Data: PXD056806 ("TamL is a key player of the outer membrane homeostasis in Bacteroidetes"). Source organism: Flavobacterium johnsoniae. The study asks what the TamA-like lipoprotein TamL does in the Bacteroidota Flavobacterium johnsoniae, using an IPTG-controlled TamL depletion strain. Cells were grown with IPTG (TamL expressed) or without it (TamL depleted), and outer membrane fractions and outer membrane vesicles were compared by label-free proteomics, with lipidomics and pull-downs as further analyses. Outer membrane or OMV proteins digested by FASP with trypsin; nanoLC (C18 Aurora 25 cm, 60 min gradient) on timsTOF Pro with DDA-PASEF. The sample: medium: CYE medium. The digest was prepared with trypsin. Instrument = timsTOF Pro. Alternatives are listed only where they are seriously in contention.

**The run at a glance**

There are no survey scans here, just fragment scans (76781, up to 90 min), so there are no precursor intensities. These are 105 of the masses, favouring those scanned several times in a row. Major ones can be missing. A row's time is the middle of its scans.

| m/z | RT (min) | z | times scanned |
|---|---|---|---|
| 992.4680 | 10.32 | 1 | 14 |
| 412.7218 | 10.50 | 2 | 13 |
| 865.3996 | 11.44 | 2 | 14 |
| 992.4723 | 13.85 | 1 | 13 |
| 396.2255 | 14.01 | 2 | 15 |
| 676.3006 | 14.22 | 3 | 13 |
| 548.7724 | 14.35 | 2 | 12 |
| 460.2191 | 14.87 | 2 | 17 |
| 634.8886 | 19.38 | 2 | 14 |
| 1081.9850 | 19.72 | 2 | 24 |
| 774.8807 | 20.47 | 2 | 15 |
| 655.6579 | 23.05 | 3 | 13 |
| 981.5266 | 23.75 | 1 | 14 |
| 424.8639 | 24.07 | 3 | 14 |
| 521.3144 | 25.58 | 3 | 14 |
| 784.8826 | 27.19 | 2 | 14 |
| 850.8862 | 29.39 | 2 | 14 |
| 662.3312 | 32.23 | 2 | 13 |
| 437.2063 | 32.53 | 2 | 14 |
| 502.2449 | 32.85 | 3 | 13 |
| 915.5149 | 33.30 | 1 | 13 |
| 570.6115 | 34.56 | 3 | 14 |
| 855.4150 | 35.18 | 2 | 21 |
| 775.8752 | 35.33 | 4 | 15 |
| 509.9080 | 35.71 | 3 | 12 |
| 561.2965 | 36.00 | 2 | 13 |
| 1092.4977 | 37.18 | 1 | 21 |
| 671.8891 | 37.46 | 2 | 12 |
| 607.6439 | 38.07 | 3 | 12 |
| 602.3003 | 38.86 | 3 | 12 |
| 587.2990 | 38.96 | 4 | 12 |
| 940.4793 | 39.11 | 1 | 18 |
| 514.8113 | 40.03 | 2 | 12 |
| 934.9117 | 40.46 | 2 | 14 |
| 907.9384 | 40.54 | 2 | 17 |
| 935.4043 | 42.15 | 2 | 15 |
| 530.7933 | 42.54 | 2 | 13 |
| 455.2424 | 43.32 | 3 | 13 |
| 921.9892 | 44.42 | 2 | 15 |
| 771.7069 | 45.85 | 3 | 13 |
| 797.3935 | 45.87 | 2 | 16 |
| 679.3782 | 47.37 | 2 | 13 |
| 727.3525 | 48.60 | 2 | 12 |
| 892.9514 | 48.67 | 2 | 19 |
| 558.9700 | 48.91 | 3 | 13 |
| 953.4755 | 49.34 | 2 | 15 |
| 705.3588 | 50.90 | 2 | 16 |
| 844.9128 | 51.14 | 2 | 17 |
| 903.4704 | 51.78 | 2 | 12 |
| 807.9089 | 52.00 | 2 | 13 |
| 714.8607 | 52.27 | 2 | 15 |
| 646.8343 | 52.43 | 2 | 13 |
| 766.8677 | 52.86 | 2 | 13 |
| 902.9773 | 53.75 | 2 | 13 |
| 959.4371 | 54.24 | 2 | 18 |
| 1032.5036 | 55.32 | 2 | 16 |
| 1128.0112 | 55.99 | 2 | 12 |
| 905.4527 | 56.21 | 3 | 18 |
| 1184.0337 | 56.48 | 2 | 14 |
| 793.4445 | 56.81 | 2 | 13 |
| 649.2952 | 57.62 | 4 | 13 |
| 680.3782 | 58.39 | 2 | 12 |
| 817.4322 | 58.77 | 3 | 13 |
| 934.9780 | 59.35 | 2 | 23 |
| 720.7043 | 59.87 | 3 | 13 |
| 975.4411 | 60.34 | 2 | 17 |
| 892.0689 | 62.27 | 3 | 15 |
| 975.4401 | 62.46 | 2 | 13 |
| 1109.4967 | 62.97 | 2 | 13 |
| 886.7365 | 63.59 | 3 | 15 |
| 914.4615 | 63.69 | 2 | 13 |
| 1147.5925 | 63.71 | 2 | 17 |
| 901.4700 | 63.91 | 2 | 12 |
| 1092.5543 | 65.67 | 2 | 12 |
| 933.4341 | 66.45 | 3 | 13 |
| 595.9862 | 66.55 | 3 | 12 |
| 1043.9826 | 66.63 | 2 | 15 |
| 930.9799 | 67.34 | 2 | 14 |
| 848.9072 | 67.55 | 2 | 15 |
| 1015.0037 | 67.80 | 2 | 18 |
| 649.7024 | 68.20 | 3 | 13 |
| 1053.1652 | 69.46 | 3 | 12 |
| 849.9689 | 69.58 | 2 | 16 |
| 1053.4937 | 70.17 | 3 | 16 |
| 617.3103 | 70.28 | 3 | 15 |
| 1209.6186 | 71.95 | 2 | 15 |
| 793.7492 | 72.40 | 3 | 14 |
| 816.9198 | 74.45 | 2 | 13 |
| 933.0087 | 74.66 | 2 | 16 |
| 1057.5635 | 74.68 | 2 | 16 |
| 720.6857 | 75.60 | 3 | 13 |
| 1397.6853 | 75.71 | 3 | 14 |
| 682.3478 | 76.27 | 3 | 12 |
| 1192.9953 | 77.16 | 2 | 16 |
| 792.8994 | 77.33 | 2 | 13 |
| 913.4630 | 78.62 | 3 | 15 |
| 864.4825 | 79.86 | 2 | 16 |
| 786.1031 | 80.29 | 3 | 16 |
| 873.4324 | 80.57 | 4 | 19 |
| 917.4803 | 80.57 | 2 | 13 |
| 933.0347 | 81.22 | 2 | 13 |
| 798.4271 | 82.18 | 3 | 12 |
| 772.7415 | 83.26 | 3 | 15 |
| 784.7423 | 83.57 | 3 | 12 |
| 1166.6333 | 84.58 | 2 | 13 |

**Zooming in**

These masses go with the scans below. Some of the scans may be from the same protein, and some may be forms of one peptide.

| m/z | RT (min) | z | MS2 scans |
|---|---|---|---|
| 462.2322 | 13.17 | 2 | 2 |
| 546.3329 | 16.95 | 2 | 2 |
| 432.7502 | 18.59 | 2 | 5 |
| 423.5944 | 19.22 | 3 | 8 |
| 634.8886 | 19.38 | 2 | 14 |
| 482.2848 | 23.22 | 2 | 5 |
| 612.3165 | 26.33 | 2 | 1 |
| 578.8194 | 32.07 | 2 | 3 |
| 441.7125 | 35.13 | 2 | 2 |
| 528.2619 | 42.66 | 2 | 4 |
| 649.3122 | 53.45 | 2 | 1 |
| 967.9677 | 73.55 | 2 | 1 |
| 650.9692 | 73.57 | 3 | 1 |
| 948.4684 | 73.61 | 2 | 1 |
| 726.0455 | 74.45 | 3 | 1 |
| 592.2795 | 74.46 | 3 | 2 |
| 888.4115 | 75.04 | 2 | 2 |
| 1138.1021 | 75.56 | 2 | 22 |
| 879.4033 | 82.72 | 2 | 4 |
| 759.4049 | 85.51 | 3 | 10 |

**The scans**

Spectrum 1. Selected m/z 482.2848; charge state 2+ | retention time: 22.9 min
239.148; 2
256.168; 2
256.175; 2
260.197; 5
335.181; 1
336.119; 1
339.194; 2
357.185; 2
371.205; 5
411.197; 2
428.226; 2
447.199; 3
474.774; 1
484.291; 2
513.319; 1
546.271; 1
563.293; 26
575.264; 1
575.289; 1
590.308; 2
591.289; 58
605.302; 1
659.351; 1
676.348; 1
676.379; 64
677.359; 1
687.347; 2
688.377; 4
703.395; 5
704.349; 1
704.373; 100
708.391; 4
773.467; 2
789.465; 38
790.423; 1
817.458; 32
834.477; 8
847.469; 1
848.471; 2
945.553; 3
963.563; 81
Ions assigned:
  239.148 b2-NH3
  256.175 b2
  260.197 y2
  336.119 int DGY
  371.205 b3
  411.197 b4-NH3
  428.226 b4
  563.293 a5
  591.289 b5
  676.379 a6
  687.347 b6-NH3
  704.373 b6
  708.391 y6
  789.465 a7
  817.458 b7
  847.469 y7-NH3
  963.563 prec
Shortlist: {"VRDGYLLK": "99%"}
From: Lipocalin-like domain-containing protein (SAMN05444388_103242, A0A1M5KWN4)

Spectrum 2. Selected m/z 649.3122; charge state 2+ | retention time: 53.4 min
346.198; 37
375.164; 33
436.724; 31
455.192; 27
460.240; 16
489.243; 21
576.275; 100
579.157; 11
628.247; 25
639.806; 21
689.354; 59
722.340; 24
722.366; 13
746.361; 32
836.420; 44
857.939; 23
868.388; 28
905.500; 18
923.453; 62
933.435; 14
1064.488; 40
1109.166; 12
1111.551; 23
Ions assigned:
  375.164 b3
  489.243 y4
  576.275 y5
  689.354 y6
  722.340 b6
  836.420 y7
  923.453 y8
Shortlist: {"STWSFISNNNK": "99%"}
From: Lipocalin-like domain-containing protein (SAMN05444388_103242, A0A1M5KWN4)

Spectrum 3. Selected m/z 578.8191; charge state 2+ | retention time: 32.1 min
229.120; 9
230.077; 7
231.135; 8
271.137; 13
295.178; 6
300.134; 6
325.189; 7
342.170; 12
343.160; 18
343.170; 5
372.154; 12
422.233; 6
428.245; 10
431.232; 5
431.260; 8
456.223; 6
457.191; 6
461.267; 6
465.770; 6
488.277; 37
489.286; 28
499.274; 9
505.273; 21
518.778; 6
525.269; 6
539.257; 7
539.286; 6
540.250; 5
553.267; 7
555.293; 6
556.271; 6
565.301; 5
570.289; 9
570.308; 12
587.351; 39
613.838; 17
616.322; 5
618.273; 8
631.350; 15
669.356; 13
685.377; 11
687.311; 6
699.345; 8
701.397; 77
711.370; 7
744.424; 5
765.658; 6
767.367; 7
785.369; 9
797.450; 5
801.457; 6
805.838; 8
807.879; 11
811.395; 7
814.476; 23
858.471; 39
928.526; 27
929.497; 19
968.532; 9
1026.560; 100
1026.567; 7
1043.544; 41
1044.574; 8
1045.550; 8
Ions assigned:
  229.120 b2
  343.160 b3
  431.260 y4
  488.277 y5
  553.267 b5-NH3
  570.289 b5
  570.308 prec-NH3^2
  587.351 y6
  669.356 b6
  701.397 y7
  797.450 y8-NH3
  814.476 y8
  928.526 y9
  1043.544 y10
Shortlist: {"IDNINVGGQVK": "99%"}
From: Lipocalin-like domain-containing protein (SAMN05444388_103242, A0A1M5KWN4)

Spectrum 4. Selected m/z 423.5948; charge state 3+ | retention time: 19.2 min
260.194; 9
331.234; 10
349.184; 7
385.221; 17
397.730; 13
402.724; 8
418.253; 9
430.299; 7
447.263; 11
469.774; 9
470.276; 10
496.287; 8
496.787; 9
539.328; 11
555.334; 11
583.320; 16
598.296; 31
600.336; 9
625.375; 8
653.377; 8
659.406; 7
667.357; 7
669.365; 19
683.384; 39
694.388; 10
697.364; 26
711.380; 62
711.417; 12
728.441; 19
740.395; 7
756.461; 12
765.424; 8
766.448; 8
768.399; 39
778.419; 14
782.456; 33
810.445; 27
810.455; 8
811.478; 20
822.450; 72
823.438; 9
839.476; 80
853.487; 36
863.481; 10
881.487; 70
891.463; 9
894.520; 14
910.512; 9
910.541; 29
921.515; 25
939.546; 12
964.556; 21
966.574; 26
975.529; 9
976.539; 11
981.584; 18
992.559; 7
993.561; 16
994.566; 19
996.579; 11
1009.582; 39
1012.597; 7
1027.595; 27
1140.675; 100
Ions assigned:
  260.194 y2
  331.234 y3
  385.221 int LDR
  430.299 y4
  469.774 b8^2
  470.276 b8^2 13C
  496.287 b4-NH3
  496.787 b9-NH3^2
  659.406 y6
  694.388 b6-NH3
  711.417 b6
  756.461 y7
  811.478 a7
  822.450 b7-NH3
  839.476 b7
  921.515 b8-NH3
  981.584 a9
  992.559 b9-NH3
  1009.582 b9
  1027.595 y9
  1140.675 y10
Shortlist: {"KLDRPTQVALK": "80%", "KLDRPTQVAIK": "15%"}
From: Lipocalin-like domain-containing protein (SAMN05444388_103242, A0A1M5KWN4)

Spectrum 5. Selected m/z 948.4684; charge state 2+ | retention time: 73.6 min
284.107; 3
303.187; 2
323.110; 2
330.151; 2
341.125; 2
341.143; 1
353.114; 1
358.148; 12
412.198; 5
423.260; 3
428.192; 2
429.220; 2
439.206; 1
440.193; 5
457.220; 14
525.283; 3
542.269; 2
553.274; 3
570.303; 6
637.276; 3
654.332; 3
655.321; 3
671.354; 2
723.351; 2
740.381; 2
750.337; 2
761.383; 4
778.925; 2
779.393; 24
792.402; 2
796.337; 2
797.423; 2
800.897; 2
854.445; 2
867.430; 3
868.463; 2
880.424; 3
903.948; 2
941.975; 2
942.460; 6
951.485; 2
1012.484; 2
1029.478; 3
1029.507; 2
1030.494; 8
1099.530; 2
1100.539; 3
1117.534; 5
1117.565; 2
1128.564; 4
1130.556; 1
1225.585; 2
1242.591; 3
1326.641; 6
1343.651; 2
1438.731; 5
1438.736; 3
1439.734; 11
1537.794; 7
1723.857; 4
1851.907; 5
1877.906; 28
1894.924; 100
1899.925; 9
Ions assigned:
  330.151 a3
  341.125 b3-NH3
  358.148 b3
  423.260 y3
  439.206 b4-H2O
  440.193 b4-NH3
  457.220 b4
  553.274 b5-NH3
  570.303 b5
  654.332 b6-NH3
  671.354 b6
  761.383 y7-H2O
  779.393 y7
  867.430 b8
  942.460 y8
  1029.478 y9
  1099.530 b10-H2O
  1117.534 b10
  1128.564 y10
  1225.585 y11
  1326.641 y12
Shortlist: {"GNWVLTN[Ammonia-loss]VSYPGSDYIK": "65%", "GN[Ammonia-loss]WVLTNVSYPGSDYIK": "5%"}
From: Lipocalin-like domain-containing protein (SAMN05444388_103242, A0A1M5KWN4), if the peptide is right

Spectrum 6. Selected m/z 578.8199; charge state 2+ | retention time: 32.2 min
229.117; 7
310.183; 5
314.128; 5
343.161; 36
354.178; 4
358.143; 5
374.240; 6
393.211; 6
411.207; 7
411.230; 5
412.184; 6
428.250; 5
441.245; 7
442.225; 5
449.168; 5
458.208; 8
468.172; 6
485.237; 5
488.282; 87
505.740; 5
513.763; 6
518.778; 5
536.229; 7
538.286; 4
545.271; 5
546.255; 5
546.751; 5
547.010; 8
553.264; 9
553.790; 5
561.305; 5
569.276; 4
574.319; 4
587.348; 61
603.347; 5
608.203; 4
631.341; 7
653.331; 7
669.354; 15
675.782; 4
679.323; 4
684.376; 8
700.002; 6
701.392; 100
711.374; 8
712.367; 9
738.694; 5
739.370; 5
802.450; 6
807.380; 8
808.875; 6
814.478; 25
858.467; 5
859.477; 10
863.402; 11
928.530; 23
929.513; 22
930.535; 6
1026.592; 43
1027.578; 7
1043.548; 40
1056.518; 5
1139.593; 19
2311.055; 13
The same precursor as scan 3 and at about the same time. The peaks in common include scan 3's b3, b6, y5, y6, y7, y8, y9 and y10.
Ions assigned:
  229.117 b2
  343.161 b3
  374.240 y3
  441.245 int NINV
  488.282 y5
  513.763 y10-NH3^2
  553.264 b5-NH3
  587.348 y6
  669.354 b6
  701.392 y7
  814.478 y8
  928.530 y9
  1043.548 y10
Shortlist: {"IDNINVGGQVK": "99%"}
From: Lipocalin-like domain-containing protein (SAMN05444388_103242, A0A1M5KWN4)

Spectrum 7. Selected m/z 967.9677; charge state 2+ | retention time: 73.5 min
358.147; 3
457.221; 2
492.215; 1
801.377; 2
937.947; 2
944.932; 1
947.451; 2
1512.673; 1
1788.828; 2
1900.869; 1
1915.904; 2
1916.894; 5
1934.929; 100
Ions assigned:
  358.147 b3
  457.221 b4
  801.377 y7
  1512.673 b14
  1788.828 b16
  1934.929 prec
Shortlist: {"GNWVLTNVSYPGSDYIK with a sodium ion in place of a proton (+21.982 Da); the site is not settled": "40%"}
From: Lipocalin-like domain-containing protein (SAMN05444388_103242, A0A1M5KWN4), if the peptide is right

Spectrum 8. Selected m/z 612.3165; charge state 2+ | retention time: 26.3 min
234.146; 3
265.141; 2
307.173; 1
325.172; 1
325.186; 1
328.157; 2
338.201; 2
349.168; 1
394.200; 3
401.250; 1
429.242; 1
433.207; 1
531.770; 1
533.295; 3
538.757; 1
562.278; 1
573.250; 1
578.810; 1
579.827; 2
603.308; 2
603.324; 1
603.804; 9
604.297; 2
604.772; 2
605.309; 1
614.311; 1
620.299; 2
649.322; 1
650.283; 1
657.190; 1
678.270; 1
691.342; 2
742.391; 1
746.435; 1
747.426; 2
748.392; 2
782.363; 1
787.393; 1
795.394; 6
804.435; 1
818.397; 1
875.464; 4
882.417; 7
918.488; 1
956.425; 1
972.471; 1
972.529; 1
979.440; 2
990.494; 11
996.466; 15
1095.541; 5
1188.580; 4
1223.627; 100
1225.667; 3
Ions assigned:
  234.146 y2
  325.186 b3-NH3
  349.168 y3
  394.200 b7-NH3^2
  401.250 a4
  429.242 b4
  433.207 y8-NH3^2
  533.295 y5
  603.308 prec-H2O^2
  603.804 prec-NH3^2
  691.342 b6
  787.393 b7-NH3
  795.394 y7
  804.435 b7
  875.464 b8
  882.417 y8
  972.471 b9-H2O
  979.440 y9-NH3
  990.494 b9
  996.466 y9
  1095.541 y10
  1223.627 prec
Shortlist: {"KVNSFDLADSK": "99%"}
From: Lipocalin-like domain-containing protein (SAMN05444388_103242, A0A1M5KWN4)

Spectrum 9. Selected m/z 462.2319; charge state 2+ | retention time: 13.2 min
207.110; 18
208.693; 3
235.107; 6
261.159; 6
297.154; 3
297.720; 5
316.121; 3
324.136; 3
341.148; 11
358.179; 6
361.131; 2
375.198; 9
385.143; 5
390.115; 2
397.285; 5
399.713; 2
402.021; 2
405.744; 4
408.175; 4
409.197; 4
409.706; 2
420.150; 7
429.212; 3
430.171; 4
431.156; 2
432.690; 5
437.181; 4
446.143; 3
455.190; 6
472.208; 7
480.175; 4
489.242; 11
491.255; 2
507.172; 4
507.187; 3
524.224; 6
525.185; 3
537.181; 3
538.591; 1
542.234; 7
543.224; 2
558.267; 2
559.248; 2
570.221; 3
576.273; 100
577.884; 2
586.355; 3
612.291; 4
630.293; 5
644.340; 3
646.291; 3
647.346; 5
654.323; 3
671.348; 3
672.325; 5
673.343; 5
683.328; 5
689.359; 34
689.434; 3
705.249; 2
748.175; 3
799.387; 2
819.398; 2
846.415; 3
Against scan 2, the neutral mass is about 374.16 Da lighter. The peaks in common include that scan's y4, y5 and y6.
Ions assigned:
  207.110 a2
  235.107 b2
  261.159 y2
  375.198 y3
  429.212 int ISNN
  430.171 int SNNN
  489.242 y4
  558.267 y5-H2O
  559.248 y5-NH3
  576.273 y5
  671.348 y6-H2O
  672.325 y6-NH3
  689.359 y6
  819.398 y7-NH3
Shortlist: {"SFISNNNK": "99%"}
From: Lipocalin-like domain-containing protein (SAMN05444388_103242, A0A1M5KWN4)

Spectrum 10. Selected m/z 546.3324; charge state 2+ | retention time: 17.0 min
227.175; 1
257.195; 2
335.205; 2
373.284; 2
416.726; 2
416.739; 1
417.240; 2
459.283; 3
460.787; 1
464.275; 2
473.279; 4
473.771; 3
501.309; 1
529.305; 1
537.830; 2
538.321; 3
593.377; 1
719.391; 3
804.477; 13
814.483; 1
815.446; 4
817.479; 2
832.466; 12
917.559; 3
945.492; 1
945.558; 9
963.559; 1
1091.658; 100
Compared with scan 1, the neutral mass is about 128.10 Da heavier. Moved by the same mass: scan 1's b5 to 719.391 (b6 here), b6 to 832.466 (b7 here), b7 to 945.558 (b8 here).
Ions assigned:
  373.284 y3
  416.739 b7^2
  464.275 b8-H2O^2
  473.279 b8^2
  473.771 y8-NH3^2
  537.830 prec-NH3^2
  538.321 b5-H2O
  593.377 y5
  719.391 b6
  804.477 a7
  815.446 b7-NH3
  832.466 b7
  917.559 a8
  945.558 b8
  963.559 y8
  1091.658 prec
Shortlist: {"KVRDGYLLK": "98%"}
From: Lipocalin-like domain-containing protein (SAMN05444388_103242, A0A1M5KWN4)

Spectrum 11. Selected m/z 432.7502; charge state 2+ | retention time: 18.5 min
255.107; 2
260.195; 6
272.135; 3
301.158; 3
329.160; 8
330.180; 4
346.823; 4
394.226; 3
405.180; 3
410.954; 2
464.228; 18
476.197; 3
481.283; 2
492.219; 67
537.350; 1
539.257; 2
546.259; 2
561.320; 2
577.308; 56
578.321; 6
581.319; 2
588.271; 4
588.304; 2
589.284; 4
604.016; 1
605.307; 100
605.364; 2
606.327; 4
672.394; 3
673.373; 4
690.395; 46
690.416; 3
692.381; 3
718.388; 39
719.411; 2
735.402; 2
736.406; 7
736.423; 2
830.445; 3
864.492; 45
Compared with scan 1, the neutral mass is about 99.07 Da lighter. Shared peaks include scan 1's y2. Moved by the same mass: scan 1's b3 to 272.135 (b2 here), b4 to 329.160 (b3 here), b5 to 492.219 (b4 here), b6 to 605.307 (b5 here), b7 to 718.388 (b6 here).
Ions assigned:
  255.107 b2-NH3
  260.195 y2
  272.135 b2
  301.158 a3
  329.160 b3
  464.228 a4
  492.219 b4
  577.308 a5
  588.271 b5-NH3
  605.307 b5
  690.395 y6-H2O
  718.388 b6
  864.492 prec
Shortlist: {"RDGYLLK": "95%"}
From: Lipocalin-like domain-containing protein (SAMN05444388_103242, A0A1M5KWN4)

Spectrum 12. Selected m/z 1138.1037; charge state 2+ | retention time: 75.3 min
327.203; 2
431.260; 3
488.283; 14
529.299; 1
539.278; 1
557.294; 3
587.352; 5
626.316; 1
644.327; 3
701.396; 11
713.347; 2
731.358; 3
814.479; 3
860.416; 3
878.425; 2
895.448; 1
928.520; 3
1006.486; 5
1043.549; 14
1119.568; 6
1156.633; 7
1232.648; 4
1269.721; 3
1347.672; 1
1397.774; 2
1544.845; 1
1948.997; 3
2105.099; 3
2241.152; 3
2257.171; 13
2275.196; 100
Compared with scan 6, the neutral mass is about 1118.57 Da heavier. Shared peaks include scan 6's y5, y6, y7, y8, y9 and y10. Shifted by that mass: scan 6's b2 to 1347.672 (b13 here).
Ions assigned:
  327.203 b4
  431.260 y4
  488.283 y5
  529.299 a6
  539.278 b6-H2O
  557.294 b6
  587.352 y6
  626.316 b7-H2O
  644.327 b7
  701.396 y7
  713.347 b8-H2O
  731.358 b8
  814.479 y8
  860.416 b9-H2O
  878.425 b9
  928.520 y9
  1006.486 b10
  1043.549 y10
  1119.568 b11
  1156.633 y11
  1232.648 b12
  1269.721 y12
  1347.672 b13
  1397.774 y13
  1544.845 y14
  1948.997 y18
  2105.099 y20
  2275.196 prec
Shortlist: {"VAGVTESSFQLIDNINVGGQVK": "99%"}
From: Lipocalin-like domain-containing protein (SAMN05444388_103242, A0A1M5KWN4)

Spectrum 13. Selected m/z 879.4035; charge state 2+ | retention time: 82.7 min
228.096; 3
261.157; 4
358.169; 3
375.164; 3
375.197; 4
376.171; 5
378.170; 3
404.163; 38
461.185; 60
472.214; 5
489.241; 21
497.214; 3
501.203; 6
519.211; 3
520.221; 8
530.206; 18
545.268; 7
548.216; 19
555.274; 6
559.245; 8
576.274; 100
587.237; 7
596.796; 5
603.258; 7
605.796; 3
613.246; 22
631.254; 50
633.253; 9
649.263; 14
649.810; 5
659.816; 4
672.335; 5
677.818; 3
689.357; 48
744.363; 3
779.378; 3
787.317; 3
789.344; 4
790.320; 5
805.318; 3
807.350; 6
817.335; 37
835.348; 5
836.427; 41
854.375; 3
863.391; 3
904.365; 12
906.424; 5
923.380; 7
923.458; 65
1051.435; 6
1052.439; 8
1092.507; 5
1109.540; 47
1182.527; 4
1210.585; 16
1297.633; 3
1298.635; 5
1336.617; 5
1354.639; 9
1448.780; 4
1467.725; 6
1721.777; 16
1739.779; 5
Compared with scan 2, this peptide measures about 460.18 Da heavier. The peaks in common include that scan's y4, y5, y6, y7 and y8. Moved by the same mass: scan 2's b3 to 835.348 (b7 here), b6 to 1182.527 (b10 here).
Ions assigned:
  261.157 y2
  358.169 y3-NH3
  375.164 int STW
  375.197 y3
  376.171 a3
  404.163 b3
  461.185 b4
  472.214 y4-NH3
  489.241 y4
  520.221 a5
  530.206 b5-H2O
  548.216 b5
  555.274 y9^2
  559.245 y5-NH3
  576.274 y5
  596.796 y10-H2O^2
  605.796 y10^2
  631.254 b6-H2O
  649.263 b6
  672.335 y6-NH3
  677.818 y12^2
  689.357 y6
  807.350 a7
  817.335 b7-H2O
  835.348 b7
  836.427 y7
  904.365 b8-H2O
  906.424 y8-NH3
  923.458 y8
  1051.435 b9-H2O
  1092.507 y9-NH3
  1109.540 y9
  1182.527 b10
  1210.585 y10
  1336.617 y12-H2O
  1354.639 y12
  1467.725 y13
Shortlist: {"C[Pyro-carbamidomethyl]FIGSTWSFISNNNK": "75%"}
From: Lipocalin-like domain-containing protein (SAMN05444388_103242, A0A1M5KWN4), if the peptide is right

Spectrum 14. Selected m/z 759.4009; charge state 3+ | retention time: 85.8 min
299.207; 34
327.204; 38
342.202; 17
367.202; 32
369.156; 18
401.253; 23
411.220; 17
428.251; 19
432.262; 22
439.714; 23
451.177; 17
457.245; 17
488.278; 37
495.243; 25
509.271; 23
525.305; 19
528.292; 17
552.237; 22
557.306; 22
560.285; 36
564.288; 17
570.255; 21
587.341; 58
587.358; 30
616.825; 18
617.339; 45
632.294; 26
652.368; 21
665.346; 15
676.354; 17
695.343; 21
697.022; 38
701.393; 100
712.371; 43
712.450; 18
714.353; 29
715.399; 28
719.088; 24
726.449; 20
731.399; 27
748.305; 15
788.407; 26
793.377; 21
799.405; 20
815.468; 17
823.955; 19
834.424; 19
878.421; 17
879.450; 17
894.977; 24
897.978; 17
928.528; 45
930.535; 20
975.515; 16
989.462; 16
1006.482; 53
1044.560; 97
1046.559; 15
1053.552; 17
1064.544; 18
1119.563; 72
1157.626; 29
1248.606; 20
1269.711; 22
Ions assigned:
  299.207 a4
  327.204 b4
  342.202 int LID
  428.251 b5
  488.278 y5
  587.358 y6
  701.393 y7
  878.421 b9
  928.528 y9
  989.462 b10-NH3
  1006.482 b10
  1119.563 b11
  1269.711 y12
Shortlist: {"VAGVTESSFQLIDNINVGGQVK isolated at M+1": "80%"}
From: Lipocalin-like domain-containing protein (SAMN05444388_103242, A0A1M5KWN4), if the peptide is right

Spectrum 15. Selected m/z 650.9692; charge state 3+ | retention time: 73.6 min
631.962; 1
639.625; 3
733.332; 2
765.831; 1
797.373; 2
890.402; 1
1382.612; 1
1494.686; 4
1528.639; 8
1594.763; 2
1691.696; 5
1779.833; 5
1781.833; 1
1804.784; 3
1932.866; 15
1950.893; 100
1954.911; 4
Ions assigned:
  631.962 y16^3
  797.373 y14^2
  890.402 y15^2
  1494.686 y13
  1528.639 b14
  1691.696 b15
  1779.833 y15
  1804.784 b16
  1950.893 prec
Shortlist: {"GNWVLTNVSYPGSDYIK with a calcium ion in place of two protons (+37.947 Da); the site is not settled": "35%"}
From: Lipocalin-like domain-containing protein (SAMN05444388_103242, A0A1M5KWN4), if the peptide is right

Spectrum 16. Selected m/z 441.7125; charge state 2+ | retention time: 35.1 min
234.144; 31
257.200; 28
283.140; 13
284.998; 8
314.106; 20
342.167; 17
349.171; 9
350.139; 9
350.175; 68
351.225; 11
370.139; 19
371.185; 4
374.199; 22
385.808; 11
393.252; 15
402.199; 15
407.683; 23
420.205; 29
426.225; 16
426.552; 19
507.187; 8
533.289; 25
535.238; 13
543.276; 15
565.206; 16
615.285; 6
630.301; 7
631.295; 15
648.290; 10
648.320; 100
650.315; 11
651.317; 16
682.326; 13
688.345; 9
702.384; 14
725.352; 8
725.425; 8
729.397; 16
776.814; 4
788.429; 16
Compared with scan 8, this peptide measures about 341.21 Da lighter. Shared peaks include scan 8's y2, y3 and y5. Shifted by that mass: scan 8's b6 to 350.139 (b3 here).
Ions assigned:
  234.144 y2
  349.171 y3
  350.139 b3
  402.199 y4-H2O
  420.205 y4
  533.289 y5
  630.301 y6-H2O
  631.295 y6-NH3
  648.320 y6
Shortlist: {"SFDLADSK": "99%"}
From: Lipocalin-like domain-containing protein (SAMN05444388_103242, A0A1M5KWN4)

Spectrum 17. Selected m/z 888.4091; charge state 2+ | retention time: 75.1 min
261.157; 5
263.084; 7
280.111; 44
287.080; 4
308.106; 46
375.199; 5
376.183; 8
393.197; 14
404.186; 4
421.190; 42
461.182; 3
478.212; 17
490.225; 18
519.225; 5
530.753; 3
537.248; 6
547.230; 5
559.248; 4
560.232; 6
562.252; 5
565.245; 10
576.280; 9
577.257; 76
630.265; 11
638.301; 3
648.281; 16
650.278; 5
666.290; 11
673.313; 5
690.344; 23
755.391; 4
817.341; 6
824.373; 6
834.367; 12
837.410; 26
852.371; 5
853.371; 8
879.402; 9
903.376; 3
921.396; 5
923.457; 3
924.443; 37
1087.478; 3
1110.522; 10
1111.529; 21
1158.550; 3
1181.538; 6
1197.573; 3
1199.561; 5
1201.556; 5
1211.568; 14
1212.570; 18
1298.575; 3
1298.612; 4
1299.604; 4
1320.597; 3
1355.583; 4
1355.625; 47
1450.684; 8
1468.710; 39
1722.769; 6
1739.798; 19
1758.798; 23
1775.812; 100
Ions assigned:
  261.157 y2
  280.111 a2
  308.106 b2
  376.183 y3
  393.197 a3
  421.190 b3
  478.212 b4
  490.225 y4
  537.248 a5
  547.230 b5-H2O
  559.248 y5-H2O
  560.232 y5-NH3
  565.245 b5
  577.257 y5
  638.301 a6
  648.281 b6-H2O
  666.290 b6
  673.313 y6-NH3
  690.344 y6
  824.373 a7
  834.367 b7-H2O
  837.410 y7
  852.371 b7
  879.402 prec-H2O^2
  921.396 b8-H2O
  924.443 y8
  1110.522 y9
  1181.538 b10-H2O
  1199.561 b10
  1211.568 y10
  1212.570 y10 13C
  1298.612 y11
  1299.604 y11 13C
  1355.625 y12
  1450.684 y13-H2O
  1468.710 y13
  1775.812 prec
Shortlist: {"C[Carbamidomethyl]FIGSTWSFISNN[Deamidated]NK": "70%", "C[Carbamidomethyl]FIGSTWSFISN[Deamidated]NNK": "20%", "C[Carbamidomethyl]FIGSTWSFISNNN[Deamidated]K": "10%"}
From: Lipocalin-like domain-containing protein (SAMN05444388_103242, A0A1M5KWN4)

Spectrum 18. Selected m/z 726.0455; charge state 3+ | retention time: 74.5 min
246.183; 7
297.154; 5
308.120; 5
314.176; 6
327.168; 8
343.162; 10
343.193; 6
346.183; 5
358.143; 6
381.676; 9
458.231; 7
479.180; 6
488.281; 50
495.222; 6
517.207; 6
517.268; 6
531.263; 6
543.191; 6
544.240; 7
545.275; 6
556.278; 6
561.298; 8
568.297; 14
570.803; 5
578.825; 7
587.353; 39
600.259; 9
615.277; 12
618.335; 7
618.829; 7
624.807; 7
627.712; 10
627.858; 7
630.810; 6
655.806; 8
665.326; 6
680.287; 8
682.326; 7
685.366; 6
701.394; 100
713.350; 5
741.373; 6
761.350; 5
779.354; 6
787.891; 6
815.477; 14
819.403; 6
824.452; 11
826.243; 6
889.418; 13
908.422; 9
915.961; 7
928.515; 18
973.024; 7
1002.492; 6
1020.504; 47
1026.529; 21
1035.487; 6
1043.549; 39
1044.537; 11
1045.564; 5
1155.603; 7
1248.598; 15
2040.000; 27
Against scan 12, this peptide measures about 99.08 Da lighter. Shared peaks include that scan's y5, y6, y7, y9 and y10. Moved by the same mass: that scan's b9 to 779.354 (b8 here), b11 to 1020.504 (b10 here), b13 to 1248.598 (b12 here).
Ions assigned:
  246.183 y2
  343.162 int IDN
  458.231 b5
  488.281 y5
  578.825 y11^2
  587.353 y6
  701.394 y7
  761.350 b8-H2O
  779.354 b8
  889.418 b9-H2O
  915.961 y17-NH3^2
  928.515 y9
  1002.492 b10-H2O
  1020.504 b10
  1026.529 y10-NH3
  1043.549 y10
  1044.537 y20-NH3^2
  1248.598 b12
Shortlist: {"AGVTESSFQLIDNINVGGQVK": "90%"}
From: Lipocalin-like domain-containing protein (SAMN05444388_103242, A0A1M5KWN4)

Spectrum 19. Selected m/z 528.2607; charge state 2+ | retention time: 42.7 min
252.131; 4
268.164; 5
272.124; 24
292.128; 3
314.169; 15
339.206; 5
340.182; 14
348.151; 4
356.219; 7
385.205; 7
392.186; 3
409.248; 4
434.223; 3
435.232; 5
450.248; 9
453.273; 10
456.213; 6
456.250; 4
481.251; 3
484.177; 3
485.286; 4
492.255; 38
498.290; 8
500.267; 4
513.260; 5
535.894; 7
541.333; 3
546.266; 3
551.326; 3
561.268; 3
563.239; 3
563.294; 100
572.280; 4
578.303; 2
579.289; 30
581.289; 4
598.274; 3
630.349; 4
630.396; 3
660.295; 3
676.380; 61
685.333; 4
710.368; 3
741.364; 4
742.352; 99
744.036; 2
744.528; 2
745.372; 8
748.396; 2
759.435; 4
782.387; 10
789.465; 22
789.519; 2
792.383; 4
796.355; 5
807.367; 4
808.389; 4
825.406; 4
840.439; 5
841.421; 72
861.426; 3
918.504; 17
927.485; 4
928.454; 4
Ions assigned:
  314.169 b3
  450.248 y3
  579.289 y4
  742.352 y5
  841.421 y6
Shortlist: {"DVVYQ[Deamidated]FQR": "95%"}
From: Lipocalin-like domain-containing protein (SAMN05444388_103242, A0A1M5KWN4)

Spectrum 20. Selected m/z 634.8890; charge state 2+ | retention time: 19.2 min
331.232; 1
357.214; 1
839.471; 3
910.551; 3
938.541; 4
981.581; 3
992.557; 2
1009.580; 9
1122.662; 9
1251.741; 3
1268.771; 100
Ions assigned:
  331.232 y3
  357.214 b3
  839.471 b7
  910.551 a8
  938.541 b8
  981.581 a9
  992.557 b9-NH3
  1009.580 b9
  1122.662 b10
  1268.771 prec
Shortlist: {"KLDRPTQVALK": "80%", "KLDRPTQVAIK": "15%"}
From: Lipocalin-like domain-containing protein (SAMN05444388_103242, A0A1M5KWN4)

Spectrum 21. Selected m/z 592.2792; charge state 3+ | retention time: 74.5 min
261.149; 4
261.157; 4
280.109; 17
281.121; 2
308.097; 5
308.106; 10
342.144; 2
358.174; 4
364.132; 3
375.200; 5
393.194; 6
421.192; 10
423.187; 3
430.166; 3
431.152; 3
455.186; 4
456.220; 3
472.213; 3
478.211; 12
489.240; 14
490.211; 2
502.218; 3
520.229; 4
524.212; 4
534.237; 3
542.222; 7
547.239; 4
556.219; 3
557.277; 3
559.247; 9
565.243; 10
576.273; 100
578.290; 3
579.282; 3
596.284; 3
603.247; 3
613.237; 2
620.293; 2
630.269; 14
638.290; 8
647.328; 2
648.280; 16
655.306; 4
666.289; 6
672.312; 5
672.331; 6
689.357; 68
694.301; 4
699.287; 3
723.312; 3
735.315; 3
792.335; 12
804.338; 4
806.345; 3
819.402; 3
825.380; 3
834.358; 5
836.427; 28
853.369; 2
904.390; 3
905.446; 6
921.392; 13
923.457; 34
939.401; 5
Compared with scan 2, the neutral mass is about 477.21 Da heavier. The peaks in common include that scan's y4, y5, y6, y7 and y8.
Ions assigned:
  261.157 y2
  280.109 a2
  308.106 b2
  358.174 y3-NH3
  375.200 y3
  393.194 a3
  421.192 b3
  430.166 int SNNN
  472.213 y4-NH3
  478.211 b4
  489.240 y4
  547.239 b5-H2O
  559.247 y5-NH3
  565.243 b5
  576.273 y5
  648.280 b6-H2O
  666.289 b6
  672.331 y6-NH3
  689.357 y6
  819.402 y7-NH3
  834.358 b7-H2O
  836.427 y7
  905.446 y8-H2O
  921.392 b8-H2O
  923.457 y8
  939.401 b8
Shortlist: {"C[Carbamidomethyl]FIGSTWSFISNNNK": "99%"}
From: Lipocalin-like domain-containing protein (SAMN05444388_103242, A0A1M5KWN4)

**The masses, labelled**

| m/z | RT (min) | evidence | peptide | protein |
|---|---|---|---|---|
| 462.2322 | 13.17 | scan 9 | SFISNNNK | Lipocalin-like domain-containing protein (A0A1M5KWN4) |
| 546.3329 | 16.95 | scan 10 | KVRDGYLLK | Lipocalin-like domain-containing protein (A0A1M5KWN4) |
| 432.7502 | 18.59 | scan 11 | RDGYLLK | Lipocalin-like domain-containing protein (A0A1M5KWN4) |
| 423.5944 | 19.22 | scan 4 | KLDRPTQVALK (I or L uncertain) | Lipocalin-like domain-containing protein (A0A1M5KWN4) |
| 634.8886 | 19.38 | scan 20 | KLDRPTQVALK (I or L uncertain) | Lipocalin-like domain-containing protein (A0A1M5KWN4) |
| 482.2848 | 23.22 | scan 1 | VRDGYLLK | Lipocalin-like domain-containing protein (A0A1M5KWN4) |
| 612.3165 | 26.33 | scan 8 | KVNSFDLADSK | Lipocalin-like domain-containing protein (A0A1M5KWN4) |
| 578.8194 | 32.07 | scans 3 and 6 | IDNINVGGQVK | Lipocalin-like domain-containing protein (A0A1M5KWN4) |
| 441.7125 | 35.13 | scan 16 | SFDLADSK | Lipocalin-like domain-containing protein (A0A1M5KWN4) |
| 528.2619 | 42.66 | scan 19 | DVVYQ[Deamidated]FQR | Lipocalin-like domain-containing protein (A0A1M5KWN4) |
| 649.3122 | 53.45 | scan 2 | STWSFISNNNK | Lipocalin-like domain-containing protein (A0A1M5KWN4) |
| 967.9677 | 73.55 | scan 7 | GNWVLTNVSYPGSDYIK and a sodium ion in place of a proton (+21.982 Da), position not fixed by the fragments (only a guess) | Lipocalin-like domain-containing protein (A0A1M5KWN4), if the peptide is right |
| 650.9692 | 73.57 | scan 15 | GNWVLTNVSYPGSDYIK + a calcium ion in place of two protons (+37.947 Da) (site open) (only a guess) | Lipocalin-like domain-containing protein (A0A1M5KWN4), if the peptide is right |
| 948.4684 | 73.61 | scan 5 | GNWVLTN[Ammonia-loss]VSYPGSDYIK (uncertain) | Lipocalin-like domain-containing protein (A0A1M5KWN4), if the peptide is right |
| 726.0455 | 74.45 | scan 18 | AGVTESSFQLIDNINVGGQVK | Lipocalin-like domain-containing protein (A0A1M5KWN4) |
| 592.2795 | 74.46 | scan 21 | C[Carbamidomethyl]FIGSTWSFISNNNK | Lipocalin-like domain-containing protein (A0A1M5KWN4) |
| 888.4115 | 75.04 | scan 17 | C[Carbamidomethyl]FIGSTWSFISNN[Deamidated]NK (site uncertain) | Lipocalin-like domain-containing protein (A0A1M5KWN4) |
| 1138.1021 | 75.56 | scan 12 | VAGVTESSFQLIDNINVGGQVK | Lipocalin-like domain-containing protein (A0A1M5KWN4) |
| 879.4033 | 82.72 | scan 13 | C[Pyro-carbamidomethyl]FIGSTWSFISNNNK (uncertain) | Lipocalin-like domain-containing protein (A0A1M5KWN4), if the peptide is right |
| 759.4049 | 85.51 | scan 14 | VAGVTESSFQLIDNINVGGQVK isolated at M+1 (uncertain) | Lipocalin-like domain-containing protein (A0A1M5KWN4), if the peptide is right |

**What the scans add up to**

- Scans 1, 2, 3, 4, 6, 8, 9, 10, 11, 12, 16, 17, 18, 19, 20 and 21: 13 peptides of Lipocalin-like domain-containing protein (SAMN05444388_103242, A0A1M5KWN4). These scans cover residues 33-43, 60-85 and 125-163 of its 165 residues. Scans 5, 7, 13, 14 and 15 may belong here too.